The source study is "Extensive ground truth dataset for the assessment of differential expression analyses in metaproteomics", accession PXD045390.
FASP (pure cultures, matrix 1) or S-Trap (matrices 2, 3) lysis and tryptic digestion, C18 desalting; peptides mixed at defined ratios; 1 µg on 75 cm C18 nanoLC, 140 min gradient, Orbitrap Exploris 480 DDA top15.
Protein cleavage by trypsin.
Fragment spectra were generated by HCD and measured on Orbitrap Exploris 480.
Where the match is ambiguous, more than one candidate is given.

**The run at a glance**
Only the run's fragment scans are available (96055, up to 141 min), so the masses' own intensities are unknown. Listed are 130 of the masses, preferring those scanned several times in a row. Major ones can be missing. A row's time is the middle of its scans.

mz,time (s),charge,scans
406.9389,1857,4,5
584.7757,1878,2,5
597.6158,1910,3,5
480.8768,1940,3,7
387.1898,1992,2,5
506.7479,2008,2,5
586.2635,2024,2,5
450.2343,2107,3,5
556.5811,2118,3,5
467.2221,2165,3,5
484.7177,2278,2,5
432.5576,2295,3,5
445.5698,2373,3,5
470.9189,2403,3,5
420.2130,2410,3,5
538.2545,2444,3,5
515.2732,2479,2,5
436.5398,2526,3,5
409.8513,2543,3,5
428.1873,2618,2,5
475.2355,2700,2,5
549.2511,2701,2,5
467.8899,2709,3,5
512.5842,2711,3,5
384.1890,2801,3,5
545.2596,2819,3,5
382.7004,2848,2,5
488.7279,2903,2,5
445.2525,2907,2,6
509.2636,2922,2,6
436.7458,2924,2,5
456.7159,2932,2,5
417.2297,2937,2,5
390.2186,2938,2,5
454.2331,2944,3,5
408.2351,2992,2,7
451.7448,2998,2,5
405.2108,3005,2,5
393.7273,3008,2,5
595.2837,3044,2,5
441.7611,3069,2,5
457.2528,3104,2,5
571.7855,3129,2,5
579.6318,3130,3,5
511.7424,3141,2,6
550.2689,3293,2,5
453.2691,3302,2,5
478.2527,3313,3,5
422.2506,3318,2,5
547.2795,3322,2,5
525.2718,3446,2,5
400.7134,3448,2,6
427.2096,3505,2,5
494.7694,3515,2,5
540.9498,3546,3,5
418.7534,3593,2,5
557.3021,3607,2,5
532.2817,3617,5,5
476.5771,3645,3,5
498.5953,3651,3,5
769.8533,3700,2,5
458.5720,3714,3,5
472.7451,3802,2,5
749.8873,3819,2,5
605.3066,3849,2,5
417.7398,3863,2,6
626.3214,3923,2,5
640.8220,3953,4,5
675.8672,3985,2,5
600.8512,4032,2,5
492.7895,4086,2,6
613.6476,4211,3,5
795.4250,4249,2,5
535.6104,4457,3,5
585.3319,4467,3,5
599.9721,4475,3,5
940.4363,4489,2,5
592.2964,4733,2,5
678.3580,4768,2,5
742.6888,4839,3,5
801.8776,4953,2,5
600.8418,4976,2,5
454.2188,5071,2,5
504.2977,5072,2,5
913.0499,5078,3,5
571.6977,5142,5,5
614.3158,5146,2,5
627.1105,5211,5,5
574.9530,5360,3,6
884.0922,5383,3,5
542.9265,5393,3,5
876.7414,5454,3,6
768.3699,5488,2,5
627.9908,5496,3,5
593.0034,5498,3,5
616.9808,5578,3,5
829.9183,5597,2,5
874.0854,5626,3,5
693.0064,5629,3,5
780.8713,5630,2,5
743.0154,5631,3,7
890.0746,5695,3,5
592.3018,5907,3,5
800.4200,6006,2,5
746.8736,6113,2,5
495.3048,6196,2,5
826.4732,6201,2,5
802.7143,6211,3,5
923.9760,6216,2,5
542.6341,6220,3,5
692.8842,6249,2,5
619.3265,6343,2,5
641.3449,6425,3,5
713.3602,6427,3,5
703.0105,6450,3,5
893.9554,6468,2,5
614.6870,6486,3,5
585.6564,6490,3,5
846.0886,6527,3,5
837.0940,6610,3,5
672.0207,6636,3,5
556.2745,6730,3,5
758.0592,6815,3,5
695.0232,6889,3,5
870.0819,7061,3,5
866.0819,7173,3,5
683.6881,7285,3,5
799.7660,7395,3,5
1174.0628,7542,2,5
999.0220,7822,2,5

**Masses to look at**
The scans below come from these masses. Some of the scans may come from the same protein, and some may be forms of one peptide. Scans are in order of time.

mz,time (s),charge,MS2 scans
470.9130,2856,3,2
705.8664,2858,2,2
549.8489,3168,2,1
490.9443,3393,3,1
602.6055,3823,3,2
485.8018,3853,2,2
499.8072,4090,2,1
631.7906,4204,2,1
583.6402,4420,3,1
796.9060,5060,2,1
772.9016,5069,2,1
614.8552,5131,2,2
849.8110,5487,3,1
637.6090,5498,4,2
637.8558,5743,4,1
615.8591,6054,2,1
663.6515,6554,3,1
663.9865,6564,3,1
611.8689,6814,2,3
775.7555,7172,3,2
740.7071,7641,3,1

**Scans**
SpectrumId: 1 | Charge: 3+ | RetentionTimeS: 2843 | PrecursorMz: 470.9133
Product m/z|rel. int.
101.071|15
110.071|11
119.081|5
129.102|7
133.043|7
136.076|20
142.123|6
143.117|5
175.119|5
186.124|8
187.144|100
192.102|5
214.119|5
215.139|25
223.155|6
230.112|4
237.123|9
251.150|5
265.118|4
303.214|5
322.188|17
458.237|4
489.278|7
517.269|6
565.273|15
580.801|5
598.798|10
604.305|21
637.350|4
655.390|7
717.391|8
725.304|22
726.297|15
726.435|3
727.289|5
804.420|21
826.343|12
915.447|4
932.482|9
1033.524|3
Peak labels: {"y2 +RK": 303.214, "y4 +AD": 489.278, "y5 +D": 604.305, "y6 +I": 717.391, "y7 +S": 804.420, "y8 +Q": 932.482, "y9 +T": 1033.524, "y9++": 517.269, "y10++ +Y": 598.798, "b2 +TL": 215.139, "y1-H2O": 129.102, "y8-NH3": 915.447, "a2": 187.144, "TQ internal": 230.112, "YT-CO internal": 237.123, "YT internal": 265.118, "imm(Q)": 101.071, "imm(Y)": 136.076}
Likeliest peptide: TLYTQSIDADRK, 99%
Protein: Oxidoreductase (RL4302, Q1MB93, Rhizobium johnstonii)

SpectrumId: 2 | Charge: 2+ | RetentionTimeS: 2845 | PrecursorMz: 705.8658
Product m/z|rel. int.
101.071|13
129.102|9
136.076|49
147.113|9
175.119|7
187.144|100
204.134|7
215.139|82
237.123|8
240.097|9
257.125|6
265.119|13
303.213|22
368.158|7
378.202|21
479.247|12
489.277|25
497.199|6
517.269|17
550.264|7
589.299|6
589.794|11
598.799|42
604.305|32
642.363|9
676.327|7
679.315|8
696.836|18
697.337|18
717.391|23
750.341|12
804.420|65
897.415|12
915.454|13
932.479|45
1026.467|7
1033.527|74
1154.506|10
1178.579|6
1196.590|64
Same neutral mass as scan 1, in a different charge state and at about the same time. Recurring here: that scan's y4, y5, y6, y7, y8, y9, y9++ and y10++.
Peak labels: {"y1 +K": 147.113, "y2 +R": 303.213, "y4 +AD": 489.277, "y5 +D": 604.305, "y6 +I": 717.391, "y7 +S": 804.420, "y8 +Q": 932.479, "y9 +T": 1033.527, "y9++": 517.269, "y10 +Y": 1196.590, "y10++": 598.799, "b2 +TL": 215.139, "b3 +Y": 378.202, "b4 +T": 479.247, "y1-H2O": 129.102, "y8-NH3": 915.454, "y10-H2O": 1178.579, "y10-H2O++": 589.794, "b5-H2O": 589.299, "b6-H2O": 676.327, "a2": 187.144, "YT-CO internal": 237.123, "YT internal": 265.119, "imm(Q)": 101.071, "imm(Y)": 136.076}
Likeliest peptide: TLYTQSIDADRK, 99%
Protein: Oxidoreductase (RL4302, Q1MB93, Rhizobium johnstonii)

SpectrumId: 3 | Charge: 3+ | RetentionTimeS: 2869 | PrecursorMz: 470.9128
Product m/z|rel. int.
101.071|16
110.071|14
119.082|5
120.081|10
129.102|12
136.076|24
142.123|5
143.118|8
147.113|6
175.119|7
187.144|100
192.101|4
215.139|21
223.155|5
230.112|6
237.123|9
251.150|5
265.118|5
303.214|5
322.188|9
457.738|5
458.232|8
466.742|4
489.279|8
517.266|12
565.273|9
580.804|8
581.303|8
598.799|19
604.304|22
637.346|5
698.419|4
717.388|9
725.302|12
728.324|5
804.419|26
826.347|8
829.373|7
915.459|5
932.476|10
Same neutral mass as scan 2, at another charge and at about the same time. Shared peaks include that scan's y2, y4, y5, y6, y7, y8, y9++ and y10++.
Peak labels: {"y1 +K": 147.113, "y2 +R": 303.214, "y4 +AD": 489.279, "y5 +D": 604.304, "y6 +I": 717.388, "y7 +S": 804.419, "y8 +Q": 932.476, "y8++": 466.742, "y9++ +T": 517.266, "y10++ +Y": 598.799, "b2 +TL": 215.139, "y1-H2O": 129.102, "y8-NH3": 915.459, "y8-H2O++": 457.738, "y8-NH3++": 458.232, "a2": 187.144, "TQ internal": 230.112, "YT-CO internal": 237.123, "YT internal": 265.118, "imm(Q)": 101.071, "imm(Y)": 136.076}
Likeliest peptide: TLYTQSIDADRK, 99%
Protein: Oxidoreductase (RL4302, Q1MB93, Rhizobium johnstonii)

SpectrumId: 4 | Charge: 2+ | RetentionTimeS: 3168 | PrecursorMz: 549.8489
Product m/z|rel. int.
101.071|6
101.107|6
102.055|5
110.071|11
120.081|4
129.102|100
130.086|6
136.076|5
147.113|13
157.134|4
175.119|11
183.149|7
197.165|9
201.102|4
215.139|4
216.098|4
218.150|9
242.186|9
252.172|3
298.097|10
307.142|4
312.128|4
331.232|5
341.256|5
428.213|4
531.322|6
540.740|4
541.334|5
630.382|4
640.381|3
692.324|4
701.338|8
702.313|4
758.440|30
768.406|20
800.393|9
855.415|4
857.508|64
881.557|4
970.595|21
Peak labels: {"y1 +K": 147.113, "y2 +A": 218.150, "y3 +I": 331.232, "y6 +VAE": 630.382, "y8 +GA": 758.440, "y9 +V": 857.508, "y10 +I": 970.595, "b2 +KI": 242.186, "b3 +V": 341.256, "y1-H2O": 129.102, "y1-NH3": 130.086, "a1": 101.107, "precursor-NH3++": 541.334, "imm(E)": 102.055}
Likeliest peptide: KIVGAVAEIAK, 99%
Protein: Oxidoreductase (RL4302, Q1MB93, Rhizobium johnstonii)

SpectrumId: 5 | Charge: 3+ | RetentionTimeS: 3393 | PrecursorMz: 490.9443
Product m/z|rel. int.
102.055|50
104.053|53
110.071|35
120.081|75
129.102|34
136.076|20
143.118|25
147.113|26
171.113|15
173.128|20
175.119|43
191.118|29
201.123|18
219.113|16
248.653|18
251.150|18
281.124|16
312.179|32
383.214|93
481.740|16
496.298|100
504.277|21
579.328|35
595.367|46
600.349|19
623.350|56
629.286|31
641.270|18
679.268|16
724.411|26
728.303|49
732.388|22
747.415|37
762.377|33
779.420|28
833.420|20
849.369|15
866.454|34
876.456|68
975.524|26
Peak labels: {"y1 +R": 175.119, "y2 +H": 312.179, "y3 +A": 383.214, "y4 +I": 496.298, "y4++": 248.653, "y5 +V": 595.367, "y6 +E": 724.411, "b2 +AV": 171.113, "b6": 579.328, "b8 +PA": 747.415, "b9 +E": 876.456, "b10 +V": 975.524, "a2": 143.118, "IS-CO internal": 173.128, "IS internal": 201.123, "HI internal": 251.150, "imm(E)": 102.055, "imm(H)": 110.071}
Likeliest peptide: AVAHISPAEVIAHR, 99%
Protein: Transmembrane transporter protein (RL1537, Q1MJ28, Rhizobium johnstonii)

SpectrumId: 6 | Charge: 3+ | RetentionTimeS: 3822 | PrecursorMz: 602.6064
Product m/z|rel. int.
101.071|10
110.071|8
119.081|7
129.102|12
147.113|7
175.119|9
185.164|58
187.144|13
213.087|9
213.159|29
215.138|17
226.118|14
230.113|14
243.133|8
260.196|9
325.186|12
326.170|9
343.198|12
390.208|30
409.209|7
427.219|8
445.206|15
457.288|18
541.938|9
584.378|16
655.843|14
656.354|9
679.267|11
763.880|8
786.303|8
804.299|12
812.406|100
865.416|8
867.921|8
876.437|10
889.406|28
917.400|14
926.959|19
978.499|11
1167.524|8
Peak labels: {"y1 +K": 147.113, "y5": 679.267, "y7 +PL": 889.406, "y7++": 445.206, "b7": 917.400, "y1-H2O": 129.102, "b6-H2O": 786.303, "imm(Q)": 101.071}
Likeliest peptide: EEEREMLPLC[Carbamidomethyl]EDQK, 60%
Protein: Oxidoreductase (RL4302, Q1MB93, Rhizobium johnstonii), if the peptide is right

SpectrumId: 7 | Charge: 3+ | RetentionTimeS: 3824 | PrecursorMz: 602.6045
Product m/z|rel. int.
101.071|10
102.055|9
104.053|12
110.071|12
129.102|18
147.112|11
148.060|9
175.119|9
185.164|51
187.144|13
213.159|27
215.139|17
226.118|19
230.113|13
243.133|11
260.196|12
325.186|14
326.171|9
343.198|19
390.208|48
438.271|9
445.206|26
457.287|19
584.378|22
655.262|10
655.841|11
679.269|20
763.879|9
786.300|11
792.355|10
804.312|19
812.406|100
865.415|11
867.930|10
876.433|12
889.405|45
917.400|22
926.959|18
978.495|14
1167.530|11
Peak labels: {"y1 +K": 147.112, "y5": 679.269, "y6 +L": 792.355, "y7 +P": 889.405, "y7++": 445.206, "b6": 804.312, "b7 +L": 917.400, "y1-H2O": 129.102, "b5-H2O": 655.262, "b6-H2O": 786.300, "a1": 102.055, "imm(Q)": 101.071, "imm(M)": 104.053}
Likeliest peptide: EEEREMLPLC[Carbamidomethyl]EDQK, 90%
Protein: Oxidoreductase (RL4302, Q1MB93, Rhizobium johnstonii)

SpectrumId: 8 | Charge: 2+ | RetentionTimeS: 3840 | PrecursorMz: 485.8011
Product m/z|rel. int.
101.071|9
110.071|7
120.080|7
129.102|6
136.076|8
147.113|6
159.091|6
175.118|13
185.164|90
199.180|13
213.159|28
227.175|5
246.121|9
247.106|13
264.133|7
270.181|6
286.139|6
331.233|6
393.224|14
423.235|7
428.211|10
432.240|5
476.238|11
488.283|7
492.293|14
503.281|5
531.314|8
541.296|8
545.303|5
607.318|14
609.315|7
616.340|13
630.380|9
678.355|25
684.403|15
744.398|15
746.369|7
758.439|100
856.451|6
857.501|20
Against scan 4, the neutral mass is about 128.10 Da lighter. Shared peaks include scan 4's y1, y3, y6, y8 and y9. Moved by the same mass: scan 4's b3 to 213.159 (b2 here).
Peak labels: {"y1 +K": 147.113, "y3 +IA": 331.233, "y5 +AE": 531.314, "y6 +V": 630.380, "y8 +GA": 758.439, "y9 +V": 857.501, "b2 +IV": 213.159, "b3 +G": 270.181, "y1-H2O": 129.102, "a2": 185.164}
Likeliest peptide: IVGAVAEIAK, 99%
Protein: Oxidoreductase (RL4302, Q1MB93, Rhizobium johnstonii)
Likely co-fragmented peptide: QYADVFAR, 2+, precursor 485.24. Ions: y1 175.118, y3 393.224, y4 492.293, y5 607.318, y6 678.355

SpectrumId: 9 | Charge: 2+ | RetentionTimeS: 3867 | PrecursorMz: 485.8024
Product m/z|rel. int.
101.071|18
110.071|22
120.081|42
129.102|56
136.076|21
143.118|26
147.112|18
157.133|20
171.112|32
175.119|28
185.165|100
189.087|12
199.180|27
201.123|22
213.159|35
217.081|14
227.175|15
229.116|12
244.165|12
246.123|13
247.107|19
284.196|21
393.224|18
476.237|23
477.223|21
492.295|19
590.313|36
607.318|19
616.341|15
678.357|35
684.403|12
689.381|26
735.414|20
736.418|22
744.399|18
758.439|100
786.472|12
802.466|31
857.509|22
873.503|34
Same precursor as scan 8 and at about the same time. The peaks in common include that scan's b2, y1, y8 and y9.
Peak labels: {"y1 +K": 147.112, "y8": 758.439, "y9 +V": 857.509, "b2 +IV": 213.159, "y1-H2O": 129.102, "y2-NH3": 201.123, "y7-NH3": 684.403, "a2": 185.165}
Likeliest peptide: IVGAVAEIAK, 90%
Protein: Oxidoreductase (RL4302, Q1MB93, Rhizobium johnstonii)
Likely co-fragmented peptide: VALVLGSEGK, 2+, precursor 486.79. Ions: b2 171.112, b3 284.196, y6 590.313, y7 689.381, y8 802.466, y9 873.503

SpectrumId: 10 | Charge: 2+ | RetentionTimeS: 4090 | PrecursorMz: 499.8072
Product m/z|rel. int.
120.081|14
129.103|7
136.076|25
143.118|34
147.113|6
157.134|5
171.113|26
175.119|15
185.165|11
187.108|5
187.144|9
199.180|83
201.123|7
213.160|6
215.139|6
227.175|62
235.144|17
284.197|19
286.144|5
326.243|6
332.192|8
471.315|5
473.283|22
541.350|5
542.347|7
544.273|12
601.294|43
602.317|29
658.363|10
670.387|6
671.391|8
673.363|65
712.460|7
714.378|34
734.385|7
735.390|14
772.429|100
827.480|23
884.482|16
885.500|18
Peak labels: {"y1 +R": 175.119, "y4 +GLQ": 473.283, "y5 +E": 602.317, "y6 +A": 673.363, "y7 +V": 772.429, "b2 +LL": 227.175, "b3 +V": 326.243, "a2": 199.180, "VA-CO internal": 143.118, "VA internal": 171.113, "LV-CO internal": 185.165, "LV internal": 213.160, "LVA internal": 284.197}
Likeliest peptide: LLVAEGLQR, 90%
Protein: GNAT family N-acetyltransferase (RL2216, Q1MH59, Rhizobium johnstonii)

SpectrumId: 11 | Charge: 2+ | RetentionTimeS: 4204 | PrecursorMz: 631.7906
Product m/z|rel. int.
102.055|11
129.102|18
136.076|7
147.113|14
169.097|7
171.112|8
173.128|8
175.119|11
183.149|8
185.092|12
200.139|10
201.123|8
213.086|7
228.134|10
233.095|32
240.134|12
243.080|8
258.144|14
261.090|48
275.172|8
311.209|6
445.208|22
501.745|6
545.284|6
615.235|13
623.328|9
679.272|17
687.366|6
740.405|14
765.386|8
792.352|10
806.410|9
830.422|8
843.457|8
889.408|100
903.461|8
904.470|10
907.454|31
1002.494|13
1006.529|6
Compared with scan 7, the neutral mass is about 543.23 Da lighter. Shared peaks include that scan's y1, y5, y6, y7 and y7++. Shifted by that mass: that scan's b6 to 261.090 (b2 here).
Peak labels: {"y1 +K": 147.113, "y2 +Q": 275.172, "y5 +C[Carbamidomethyl]ED": 679.272, "y6 +L": 792.352, "y7 +P": 889.408, "y7++": 445.208, "y8 +L": 1002.494, "y8++": 501.745, "b2 +EM": 261.090, "y1-H2O": 129.102, "y2-NH3": 258.144, "b2-H2O": 243.080, "a1": 102.055, "a2": 233.095}
Likeliest peptide: EMLPLC[Carbamidomethyl]EDQK, 99%
Protein: Oxidoreductase (RL4302, Q1MB93, Rhizobium johnstonii)

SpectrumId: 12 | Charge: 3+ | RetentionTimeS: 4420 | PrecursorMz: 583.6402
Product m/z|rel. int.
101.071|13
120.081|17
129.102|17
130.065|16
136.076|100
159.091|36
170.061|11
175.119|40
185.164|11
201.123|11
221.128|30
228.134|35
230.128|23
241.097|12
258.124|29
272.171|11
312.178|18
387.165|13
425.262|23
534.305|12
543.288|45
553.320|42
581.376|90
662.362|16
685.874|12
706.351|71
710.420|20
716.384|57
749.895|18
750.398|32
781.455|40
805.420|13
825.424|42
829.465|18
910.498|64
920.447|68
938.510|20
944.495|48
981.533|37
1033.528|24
Peak labels: {"y1 +R": 175.119, "y2 +H": 312.178, "y3 +I": 425.262, "y4 +Q": 553.320, "y5 +Y": 716.384, "y6 +L": 829.465, "y7 +D": 944.495, "b5": 543.288, "b6 +Y": 706.351, "b7 +V": 805.420, "b8 +D": 920.447, "b9 +L": 1033.528, "imm(Q)": 101.071, "imm(Y)": 136.076}
Likeliest peptide: RLGTDYVDLYQIHR, 99%
Protein: Oxidoreductase (RL4302, Q1MB93, Rhizobium johnstonii)
Likely co-fragmented peptide: WAEAEPPIVR, 2+, precursor 584.31. Ions: b2 258.124, b3 387.165, y5 581.376, y6 710.420, y7 781.455, y8 910.498, y9 981.533

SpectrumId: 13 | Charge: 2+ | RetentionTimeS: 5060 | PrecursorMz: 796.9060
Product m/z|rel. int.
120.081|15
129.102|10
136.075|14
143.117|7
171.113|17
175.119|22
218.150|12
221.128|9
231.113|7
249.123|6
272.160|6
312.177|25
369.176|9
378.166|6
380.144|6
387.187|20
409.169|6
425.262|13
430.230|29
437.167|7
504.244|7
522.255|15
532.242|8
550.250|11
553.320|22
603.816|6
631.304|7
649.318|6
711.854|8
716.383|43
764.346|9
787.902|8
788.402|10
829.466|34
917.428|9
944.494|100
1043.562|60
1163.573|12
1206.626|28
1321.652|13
Relative to scan 12, this peptide measures about 156.10 Da lighter. The peaks in common include scan 12's y1, y2, y3, y4, y5, y6 and y7. Moved by the same mass: scan 12's b5 to 387.187 (b4 here), b6 to 550.250 (b5 here), b7 to 649.318 (b6 here), b8 to 764.346 (b7 here).
Peak labels: {"y1 +R": 175.119, "y2 +H": 312.177, "y3 +I": 425.262, "y4 +Q": 553.320, "y5 +Y": 716.383, "y6 +L": 829.466, "y7 +D": 944.494, "y8 +V": 1043.562, "y9 +Y": 1206.626, "y9++": 603.816, "y10 +D": 1321.652, "y11++ +T": 711.854, "b2 +LG": 171.113, "b3 +T": 272.160, "b4 +D": 387.187, "b5 +Y": 550.250, "b6 +V": 649.318, "b7 +D": 764.346, "b4-H2O": 369.176, "b5-H2O": 532.242, "b6-H2O": 631.304, "a2": 143.117, "a5": 522.255, "precursor-H2O++": 787.902, "DYV internal": 378.166, "TDY internal": 380.144, "GTDY internal": 437.167, "imm(Y)": 136.075, "precursor-H2O++ isotope": 788.402}
Likeliest peptide: LGTDYVDLYQIHR, 99%
Protein: Oxidoreductase (RL4302, Q1MB93, Rhizobium johnstonii)

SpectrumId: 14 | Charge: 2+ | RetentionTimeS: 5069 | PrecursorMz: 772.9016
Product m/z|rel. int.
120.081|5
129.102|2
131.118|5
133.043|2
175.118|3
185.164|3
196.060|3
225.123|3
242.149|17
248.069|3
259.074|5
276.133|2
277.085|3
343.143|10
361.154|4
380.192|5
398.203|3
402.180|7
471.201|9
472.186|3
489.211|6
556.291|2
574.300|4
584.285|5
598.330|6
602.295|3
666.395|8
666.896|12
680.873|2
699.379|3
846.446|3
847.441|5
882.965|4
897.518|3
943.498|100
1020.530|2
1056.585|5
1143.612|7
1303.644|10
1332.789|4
Peak labels: {"y1 +R": 175.118, "y6": 598.330, "y7 +T": 699.379, "y8 +F": 846.446, "y9 +P": 943.498, "y10 +I": 1056.585, "y11 +S": 1143.612, "y12 +C[Carbamidomethyl]": 1303.644, "b2 +LQ": 242.149, "b3 +C[Carbamidomethyl]": 402.180, "b4 +S": 489.211, "b5 +I": 602.295, "b2-NH3": 225.123, "b4-H2O": 471.201, "b4-NH3": 472.186, "b5-H2O": 584.285, "a5": 574.300, "C[Carbamidomethyl]S internal": 248.069, "C[Carbamidomethyl]SI-H2O internal": 343.143, "C[Carbamidomethyl]SI internal": 361.154, "imm(F)": 120.081, "imm(C(cam))": 133.043}
Likeliest peptide: LQC[Carbamidomethyl]SIPFTPATGPR, 99%
Protein: GNAT family N-acetyltransferase (RL2216, Q1MH59, Rhizobium johnstonii)

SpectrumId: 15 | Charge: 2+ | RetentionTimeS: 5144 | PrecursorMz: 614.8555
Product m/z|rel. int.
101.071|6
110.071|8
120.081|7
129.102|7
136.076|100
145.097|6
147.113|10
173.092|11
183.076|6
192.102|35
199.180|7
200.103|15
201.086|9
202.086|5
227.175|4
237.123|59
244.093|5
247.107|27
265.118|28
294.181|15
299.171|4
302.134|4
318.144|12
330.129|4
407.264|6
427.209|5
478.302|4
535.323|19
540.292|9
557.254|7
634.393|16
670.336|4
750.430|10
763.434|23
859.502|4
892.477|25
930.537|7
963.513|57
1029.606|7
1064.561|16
Peak labels: {"y1 +K": 147.113, "y7": 859.502, "y8 +A": 930.537, "y9 +V": 1029.606, "b2 +AQ": 200.103, "b3 +V": 299.171, "y1-H2O": 129.102, "b2-NH3": 183.076, "imm(Q)": 101.071}
Likeliest peptide: AQVATAWILQK, 90%
Protein: Oxidoreductase (RL4302, Q1MB93, Rhizobium johnstonii)
Likely co-fragmented peptide: YTAEEVGAIFK, 2+, precursor 614.32. Ions: b2 265.118, y2 294.181, y3 407.264, y4 478.302, y5 535.323, y6 634.393, y7 763.434, y8 892.477, y9 963.513, y10 1064.561

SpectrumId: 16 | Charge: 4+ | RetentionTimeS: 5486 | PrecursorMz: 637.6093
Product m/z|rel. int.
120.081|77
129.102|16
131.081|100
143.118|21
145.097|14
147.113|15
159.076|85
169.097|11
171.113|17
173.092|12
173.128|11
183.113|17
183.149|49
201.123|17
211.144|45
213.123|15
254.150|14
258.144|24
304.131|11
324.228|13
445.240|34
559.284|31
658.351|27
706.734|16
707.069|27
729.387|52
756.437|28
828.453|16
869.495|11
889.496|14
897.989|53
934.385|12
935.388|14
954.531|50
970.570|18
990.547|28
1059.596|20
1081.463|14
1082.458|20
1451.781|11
Peak labels: {"y1 +K": 147.113, "y9": 889.496, "y10 +T": 990.547, "y14": 1451.781, "y18++": 897.989, "y19++ +I": 954.531, "y21++ +PI": 1059.596, "y21+++": 706.734, "b2 +SA": 159.076, "b3 +V": 258.144, "y1-H2O": 129.102, "a2": 131.081, "PII internal": 324.228, "y21+++ isotope": 707.069}
Likeliest peptide: SAVTAPIIGASKPNHLTDAVASLSVK, 90%
Protein: Oxidoreductase (RL4302, Q1MB93, Rhizobium johnstonii)
Likely co-fragmented peptide: IGDGDQFGSGFVAVNPNSK, 3+, precursor 636.97. Ions: b2 171.113, y4 445.240, y5 559.284, y6 658.351, y7 729.387, y8 828.453, b10 934.385, b11 1081.463

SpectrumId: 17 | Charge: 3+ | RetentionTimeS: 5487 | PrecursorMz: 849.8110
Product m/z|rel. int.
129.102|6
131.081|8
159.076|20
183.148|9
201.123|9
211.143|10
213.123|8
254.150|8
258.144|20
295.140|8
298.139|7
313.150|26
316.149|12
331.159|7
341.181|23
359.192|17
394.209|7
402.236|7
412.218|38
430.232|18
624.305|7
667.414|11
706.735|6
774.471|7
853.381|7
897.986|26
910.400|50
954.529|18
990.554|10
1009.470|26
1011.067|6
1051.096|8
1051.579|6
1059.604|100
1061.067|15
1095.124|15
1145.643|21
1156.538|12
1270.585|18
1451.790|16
Same neutral mass as scan 16, at another charge and at about the same time. Recurring here: that scan's b2, b3, y10, y14, y18++, y19++ and y21++.
Peak labels: {"y8": 774.471, "y10 +TD": 990.554, "y14": 1451.790, "y18++": 897.986, "y19++ +I": 954.529, "y20++ +I": 1011.067, "y21++ +P": 1059.604, "y22++ +A": 1095.124, "y23++ +T": 1145.643, "b2 +SA": 159.076, "b3 +V": 258.144, "b4 +T": 359.192, "b5 +A": 430.232, "b22++": 1051.579, "y1-H2O": 129.102, "y21-NH3++": 1051.096, "b4-H2O": 341.181, "b5-H2O": 412.218, "a2": 131.081, "a5": 402.236, "PI-CO internal": 183.148, "VT internal": 201.123, "PI internal": 211.143}
Likeliest peptide: SAVTAPIIGASKPNHLTDAVASLSVK, 90%
Protein: Oxidoreductase (RL4302, Q1MB93, Rhizobium johnstonii)

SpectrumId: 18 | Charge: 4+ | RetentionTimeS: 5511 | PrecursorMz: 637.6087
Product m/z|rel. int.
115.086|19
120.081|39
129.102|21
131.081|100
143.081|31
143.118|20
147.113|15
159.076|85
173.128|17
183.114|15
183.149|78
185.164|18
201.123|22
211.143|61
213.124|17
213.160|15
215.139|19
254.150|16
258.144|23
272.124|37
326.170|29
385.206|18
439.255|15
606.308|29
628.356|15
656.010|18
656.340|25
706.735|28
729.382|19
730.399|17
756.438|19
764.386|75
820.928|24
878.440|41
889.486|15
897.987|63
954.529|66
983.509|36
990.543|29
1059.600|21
The same precursor as scan 16 and at about the same time. Recurring here: scan 16's b2, b3, y1, y10, y18++, y19++, y21++ and y21+++.
Peak labels: {"y1 +K": 147.113, "y10": 990.543, "y18++": 897.987, "y19++ +I": 954.529, "y21++ +PI": 1059.600, "y21+++": 706.735, "b2 +SA": 159.076, "b3 +V": 258.144, "y1-H2O": 129.102, "y4-NH3++": 215.139, "a2": 131.081}
Likeliest peptide: SAVTAPIIGASKPNHLTDAVASLSVK, 90%
Protein: Oxidoreductase (RL4302, Q1MB93, Rhizobium johnstonii)

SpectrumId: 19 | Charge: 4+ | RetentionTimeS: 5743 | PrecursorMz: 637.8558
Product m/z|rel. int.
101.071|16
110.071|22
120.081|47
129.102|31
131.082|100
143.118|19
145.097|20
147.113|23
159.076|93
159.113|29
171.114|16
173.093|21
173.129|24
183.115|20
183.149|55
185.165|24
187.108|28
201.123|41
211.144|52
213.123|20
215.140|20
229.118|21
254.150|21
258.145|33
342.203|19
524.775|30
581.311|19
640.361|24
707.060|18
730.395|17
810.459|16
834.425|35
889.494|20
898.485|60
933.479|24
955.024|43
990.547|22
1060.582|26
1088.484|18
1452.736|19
Compared with scan 17, the neutral mass is about 0.98 Da heavier. Recurring here: scan 17's b2, b3 and y10. Shifted by that mass, divided by the ion's charge: scan 17's y18++ to 898.485, y19++ to 955.024.
Peak labels: {"y1 +K": 147.113, "y9": 889.494, "y10 +T": 990.547, "y18++": 898.485, "y19++ +I": 955.024, "y21+++ +PI": 707.060, "b2 +SA": 159.076, "b3 +V": 258.145, "b7": 640.361, "b9 +IG": 810.459, "y1-H2O": 129.102, "y4-NH3++": 215.140, "a2": 131.082, "AV-CO internal": 143.118, "TA-CO internal": 145.097, "SV-CO internal": 159.113, "AV internal": 171.114, "TA internal": 173.093, "VT-CO internal": 173.129, "VT-H2O internal": 183.115, "PI-CO internal": 183.149, "SV internal": 187.108, "VT internal": 201.123, "PI internal": 211.144, "imm(H)": 110.071}
Likeliest peptide: SAVTAPIIGASKPN[Deamidated]HLTDAVASLSVK, 80%
Protein: Oxidoreductase (RL4302, Q1MB93, Rhizobium johnstonii), if the peptide is right

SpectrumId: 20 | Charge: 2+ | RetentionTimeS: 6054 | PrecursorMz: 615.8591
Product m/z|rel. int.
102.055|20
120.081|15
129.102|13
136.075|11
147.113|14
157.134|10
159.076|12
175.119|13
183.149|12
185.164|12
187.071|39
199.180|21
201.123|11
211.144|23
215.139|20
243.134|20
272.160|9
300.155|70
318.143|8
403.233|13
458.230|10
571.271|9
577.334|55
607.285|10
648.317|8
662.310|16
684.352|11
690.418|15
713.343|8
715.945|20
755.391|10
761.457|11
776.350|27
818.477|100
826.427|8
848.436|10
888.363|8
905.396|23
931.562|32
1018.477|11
Peak labels: {"y1 +K": 147.113, "y5": 577.334, "y6 +L": 690.418, "y7 +A": 761.457, "y8 +G": 818.477, "y9 +I": 931.562, "b2 +GE": 187.071, "b3 +L": 300.155, "y1-H2O": 129.102, "a2": 159.076, "a3": 272.160, "LP-CO internal": 183.149, "LP internal": 211.144, "PGY internal": 318.143, "imm(E)": 102.055, "imm(Y)": 136.075}
Likeliest peptide: GELIGALPGYLK, 99%
Protein: GNAT family N-acetyltransferase (RL2216, Q1MH59, Rhizobium johnstonii)
Likely co-fragmented peptide: IEAGAELAALENGSDLDR, 3+, precursor 615.30. Ions: y1 175.119, b2 243.134, y3 403.233, b6 571.271, y6 662.310, b7 684.352, b8 755.391, y7 776.350, b9 826.427, y8 905.396, y9 1018.477

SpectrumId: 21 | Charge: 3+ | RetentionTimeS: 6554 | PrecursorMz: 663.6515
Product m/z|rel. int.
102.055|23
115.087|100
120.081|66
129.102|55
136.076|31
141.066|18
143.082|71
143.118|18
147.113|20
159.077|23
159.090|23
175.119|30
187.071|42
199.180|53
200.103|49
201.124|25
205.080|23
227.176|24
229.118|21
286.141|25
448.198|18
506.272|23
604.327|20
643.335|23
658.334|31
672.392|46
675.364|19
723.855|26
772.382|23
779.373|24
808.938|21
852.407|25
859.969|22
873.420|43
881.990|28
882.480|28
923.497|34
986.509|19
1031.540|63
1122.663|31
Peak labels: {"y1 +R": 175.119, "y4 +SPF": 506.272, "y5 +H": 643.335, "y6 +E": 772.382, "y7 +T": 873.420, "y8 +L": 986.509, "y11++ +SEL": 658.334, "y12++ +M": 723.855, "y14++ +EQ": 852.407, "b2 +AD": 187.071, "b3 +V": 286.141, "y13-NH3++": 779.373, "a2": 159.077, "imm(E)": 102.055, "imm(F)": 120.081}
Likeliest peptide: ADVEQMSELLTEHSPFR, 99%
Protein: GNAT family N-acetyltransferase (RL2216, Q1MH59, Rhizobium johnstonii)

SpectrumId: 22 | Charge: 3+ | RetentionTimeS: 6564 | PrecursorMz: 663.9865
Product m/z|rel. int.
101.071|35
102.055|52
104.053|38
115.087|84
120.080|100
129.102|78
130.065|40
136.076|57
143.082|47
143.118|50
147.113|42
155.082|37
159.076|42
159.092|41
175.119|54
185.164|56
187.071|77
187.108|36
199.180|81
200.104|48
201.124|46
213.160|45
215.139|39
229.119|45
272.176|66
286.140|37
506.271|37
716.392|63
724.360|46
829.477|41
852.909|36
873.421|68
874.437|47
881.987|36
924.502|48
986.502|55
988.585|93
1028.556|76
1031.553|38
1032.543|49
Peak labels: {"y1 +R": 175.119, "y4 +SPF": 506.271, "y7 +TEH": 873.421, "y8 +L": 986.502, "b2 +AD": 187.071, "b3 +V": 286.140, "a2": 159.076, "imm(Q)": 101.071, "imm(E)": 102.055, "imm(M)": 104.053, "imm(F)": 120.080}
Likeliest peptide: ADVEQMSELLTEHSPFR with an M+1 precursor, 90%
Protein: GNAT family N-acetyltransferase (RL2216, Q1MH59, Rhizobium johnstonii)

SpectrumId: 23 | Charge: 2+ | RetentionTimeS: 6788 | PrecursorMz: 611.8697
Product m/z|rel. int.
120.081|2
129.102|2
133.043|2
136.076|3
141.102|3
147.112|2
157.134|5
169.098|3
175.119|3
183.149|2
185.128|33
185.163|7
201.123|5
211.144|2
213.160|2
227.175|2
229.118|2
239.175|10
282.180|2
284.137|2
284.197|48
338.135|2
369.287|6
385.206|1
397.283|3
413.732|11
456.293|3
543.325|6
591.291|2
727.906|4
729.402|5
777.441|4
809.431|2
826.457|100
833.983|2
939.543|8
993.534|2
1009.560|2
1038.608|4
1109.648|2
Peak labels: {"y1 +R": 175.119, "y4 +PLA": 456.293, "y5 +S": 543.325, "y6 +W": 729.402, "y7 +P": 826.457, "y7++": 413.732, "y8 +I": 939.543, "y9 +V": 1038.608, "y10 +A": 1109.648, "b2 +IA": 185.128, "b3 +V": 284.197, "b4 +I": 397.283, "y7-NH3": 809.431, "a2": 157.134, "a4": 369.287, "IP-CO internal": 183.149, "IP internal": 211.144, "VI internal": 213.160, "PLA internal": 282.180}
Likeliest peptide: IAVIPWSPLAR, 99%
Protein: Oxidoreductase (RL4302, Q1MB93, Rhizobium johnstonii)

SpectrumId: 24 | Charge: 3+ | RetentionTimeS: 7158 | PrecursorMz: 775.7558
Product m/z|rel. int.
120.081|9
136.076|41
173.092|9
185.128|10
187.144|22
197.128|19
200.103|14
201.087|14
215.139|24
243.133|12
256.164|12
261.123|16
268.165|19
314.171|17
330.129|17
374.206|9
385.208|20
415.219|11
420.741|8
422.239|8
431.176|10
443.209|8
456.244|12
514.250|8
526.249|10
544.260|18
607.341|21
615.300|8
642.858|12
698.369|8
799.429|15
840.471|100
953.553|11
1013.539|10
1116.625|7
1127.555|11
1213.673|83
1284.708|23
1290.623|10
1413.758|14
Peak labels: {"y4": 422.239, "y5++ +I": 268.165, "y8 +PHA": 840.471, "y8++": 420.741, "y9 +I": 953.553, "y10 +Y": 1116.625, "y11 +P": 1213.673, "y11++": 607.341, "y12 +A": 1284.708, "y12++": 642.858, "y13 +E": 1413.758, "b2 +LT": 215.139, "b4 +AE": 415.219, "b5 +E": 544.260, "y13-H2O++": 698.369, "b2-H2O": 197.128, "b5-H2O": 526.249, "a2": 187.144, "TA internal": 173.092, "IA internal": 185.128, "AE internal": 201.087, "EI internal": 243.133, "IAA internal": 256.164, "PY internal": 261.123, "EIA internal": 314.171, "AEE internal": 330.129, "PYI internal": 374.206, "EIAA internal": 385.208, "TAEE internal": 431.176, "imm(F)": 120.081, "imm(Y)": 136.076}
Likeliest peptide: LTAEEIAALEAPYIPHAIAGFK, 99%
Protein: Oxidoreductase (RL4302, Q1MB93, Rhizobium johnstonii)

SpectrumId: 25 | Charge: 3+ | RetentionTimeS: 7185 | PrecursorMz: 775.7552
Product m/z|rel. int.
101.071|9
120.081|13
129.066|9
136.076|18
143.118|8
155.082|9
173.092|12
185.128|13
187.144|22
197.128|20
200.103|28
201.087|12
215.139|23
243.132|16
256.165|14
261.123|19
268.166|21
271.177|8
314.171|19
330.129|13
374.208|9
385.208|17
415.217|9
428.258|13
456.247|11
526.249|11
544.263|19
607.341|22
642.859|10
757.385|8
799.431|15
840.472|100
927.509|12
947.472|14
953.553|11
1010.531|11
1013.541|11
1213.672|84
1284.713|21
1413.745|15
Same precursor as scan 24 and at about the same time. Shared peaks include that scan's y5++, y8, y9, y11, y11++, y12, y12++ and y13.
Peak labels: {"y5++": 268.166, "y8 +PHA": 840.472, "y9 +I": 953.553, "y11 +PY": 1213.672, "y11++": 607.341, "y12 +A": 1284.713, "y12++": 642.859, "y13 +E": 1413.745, "b2 +LT": 215.139, "b4 +AE": 415.217, "b5 +E": 544.263, "b2-H2O": 197.128, "b5-H2O": 526.249, "a2": 187.144, "AG-CO internal": 101.071, "AG internal": 129.066, "TA-H2O internal": 155.082, "TA internal": 173.092, "IA internal": 185.128, "AE internal": 201.087, "EI internal": 243.132, "IAA internal": 256.165, "PY internal": 261.123, "EIA internal": 314.171, "AEE internal": 330.129, "PYI internal": 374.208, "EIAA internal": 385.208, "imm(F)": 120.081, "imm(Y)": 136.076}
Likeliest peptide: LTAEEIAALEAPYIPHAIAGFK, 90%
Protein: Oxidoreductase (RL4302, Q1MB93, Rhizobium johnstonii)

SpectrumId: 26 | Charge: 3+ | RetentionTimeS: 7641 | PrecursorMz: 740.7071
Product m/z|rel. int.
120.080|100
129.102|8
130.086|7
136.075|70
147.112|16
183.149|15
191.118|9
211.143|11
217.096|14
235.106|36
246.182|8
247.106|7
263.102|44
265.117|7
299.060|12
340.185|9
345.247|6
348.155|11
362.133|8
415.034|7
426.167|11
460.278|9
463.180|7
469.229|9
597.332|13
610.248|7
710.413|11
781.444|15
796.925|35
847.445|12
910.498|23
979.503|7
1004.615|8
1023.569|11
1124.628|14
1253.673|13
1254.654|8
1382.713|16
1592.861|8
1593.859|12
Peak labels: {"y1 +K": 147.112, "y2 +V": 246.182, "y3 +V": 345.247, "y4 +D": 460.278, "y5 +H": 597.332, "y6 +L": 710.413, "y7 +A": 781.444, "y8 +E": 910.498, "y9 +L": 1023.569, "y10 +T": 1124.628, "y11 +E": 1253.673, "y12 +E": 1382.713, "y14 +PI": 1592.861, "y14++": 796.925, "y15++ +T": 847.445, "y17++ +YT": 979.503, "b2 +FD": 263.102, "b3 +Y": 426.167, "y1-H2O": 129.102, "y1-NH3": 130.086, "b5-H2O": 610.248, "a2": 235.106, "PI-CO internal": 183.149, "PI internal": 211.143, "YT-H2O internal": 247.106, "YT internal": 265.117, "PIE internal": 340.185, "PIEE internal": 469.229, "imm(F)": 120.080, "imm(Y)": 136.075, "y14 isotope": 1593.859}
Likeliest peptide: FDYTTPIEETLEALHDVVK, 99%
Protein: Oxidoreductase (RL4302, Q1MB93, Rhizobium johnstonii)

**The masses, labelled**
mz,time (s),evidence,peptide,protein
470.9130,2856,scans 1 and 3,TLYTQSIDADRK,Oxidoreductase (Q1MB93)
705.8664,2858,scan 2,TLYTQSIDADRK,Oxidoreductase (Q1MB93)
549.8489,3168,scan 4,KIVGAVAEIAK,Oxidoreductase (Q1MB93)
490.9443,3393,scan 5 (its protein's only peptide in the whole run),AVAHISPAEVIAHR,Transmembrane transporter protein (Q1MJ28) (rests on one peptide)
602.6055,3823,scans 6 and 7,EEEREMLPLC[Carbamidomethyl]EDQK,Oxidoreductase (Q1MB93)
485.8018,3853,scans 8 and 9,IVGAVAEIAK,Oxidoreductase (Q1MB93)
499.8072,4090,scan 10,LLVAEGLQR,GNAT family N-acetyltransferase (Q1MH59)
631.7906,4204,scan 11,EMLPLC[Carbamidomethyl]EDQK,Oxidoreductase (Q1MB93)
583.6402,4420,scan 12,RLGTDYVDLYQIHR,Oxidoreductase (Q1MB93)
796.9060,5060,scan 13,LGTDYVDLYQIHR,Oxidoreductase (Q1MB93)
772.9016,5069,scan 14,LQC[Carbamidomethyl]SIPFTPATGPR,GNAT family N-acetyltransferase (Q1MH59)
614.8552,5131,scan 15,AQVATAWILQK,Oxidoreductase (Q1MB93)
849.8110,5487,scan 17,SAVTAPIIGASKPNHLTDAVASLSVK,Oxidoreductase (Q1MB93)
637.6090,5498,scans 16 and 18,SAVTAPIIGASKPNHLTDAVASLSVK,Oxidoreductase (Q1MB93)
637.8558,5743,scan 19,SAVTAPIIGASKPN[Deamidated]HLTDAVASLSVK (uncertain),"Oxidoreductase (Q1MB93), if the peptide is right"
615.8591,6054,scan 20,GELIGALPGYLK,GNAT family N-acetyltransferase (Q1MH59)
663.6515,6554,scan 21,ADVEQMSELLTEHSPFR,GNAT family N-acetyltransferase (Q1MH59)
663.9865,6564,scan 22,ADVEQMSELLTEHSPFR with an M+1 precursor,GNAT family N-acetyltransferase (Q1MH59)
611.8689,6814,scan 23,IAVIPWSPLAR,Oxidoreductase (Q1MB93)
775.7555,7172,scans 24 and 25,LTAEEIAALEAPYIPHAIAGFK,Oxidoreductase (Q1MB93)
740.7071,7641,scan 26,FDYTTPIEETLEALHDVVK,Oxidoreductase (Q1MB93)

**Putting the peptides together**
- Scans 1, 2, 3, 4, 7, 8, 9, 11, 12, 13, 15, 16, 17, 18, 23, 24, 25 and 26: 12 peptides of Oxidoreductase (RL4302, Q1MB93, Rhizobium johnstonii). These scans cover residues 117-149, 194-218, 240-261 and 268-326 of its 326 residues. Scans 6 and 19 may belong here too.
- Scans 10, 14, 20, 21 and 22: 4 peptides of GNAT family N-acetyltransferase (RL2216, Q1MH59, Rhizobium johnstonii). These scans cover residues 72-83, 111-133 and 372-388 of its 396 residues.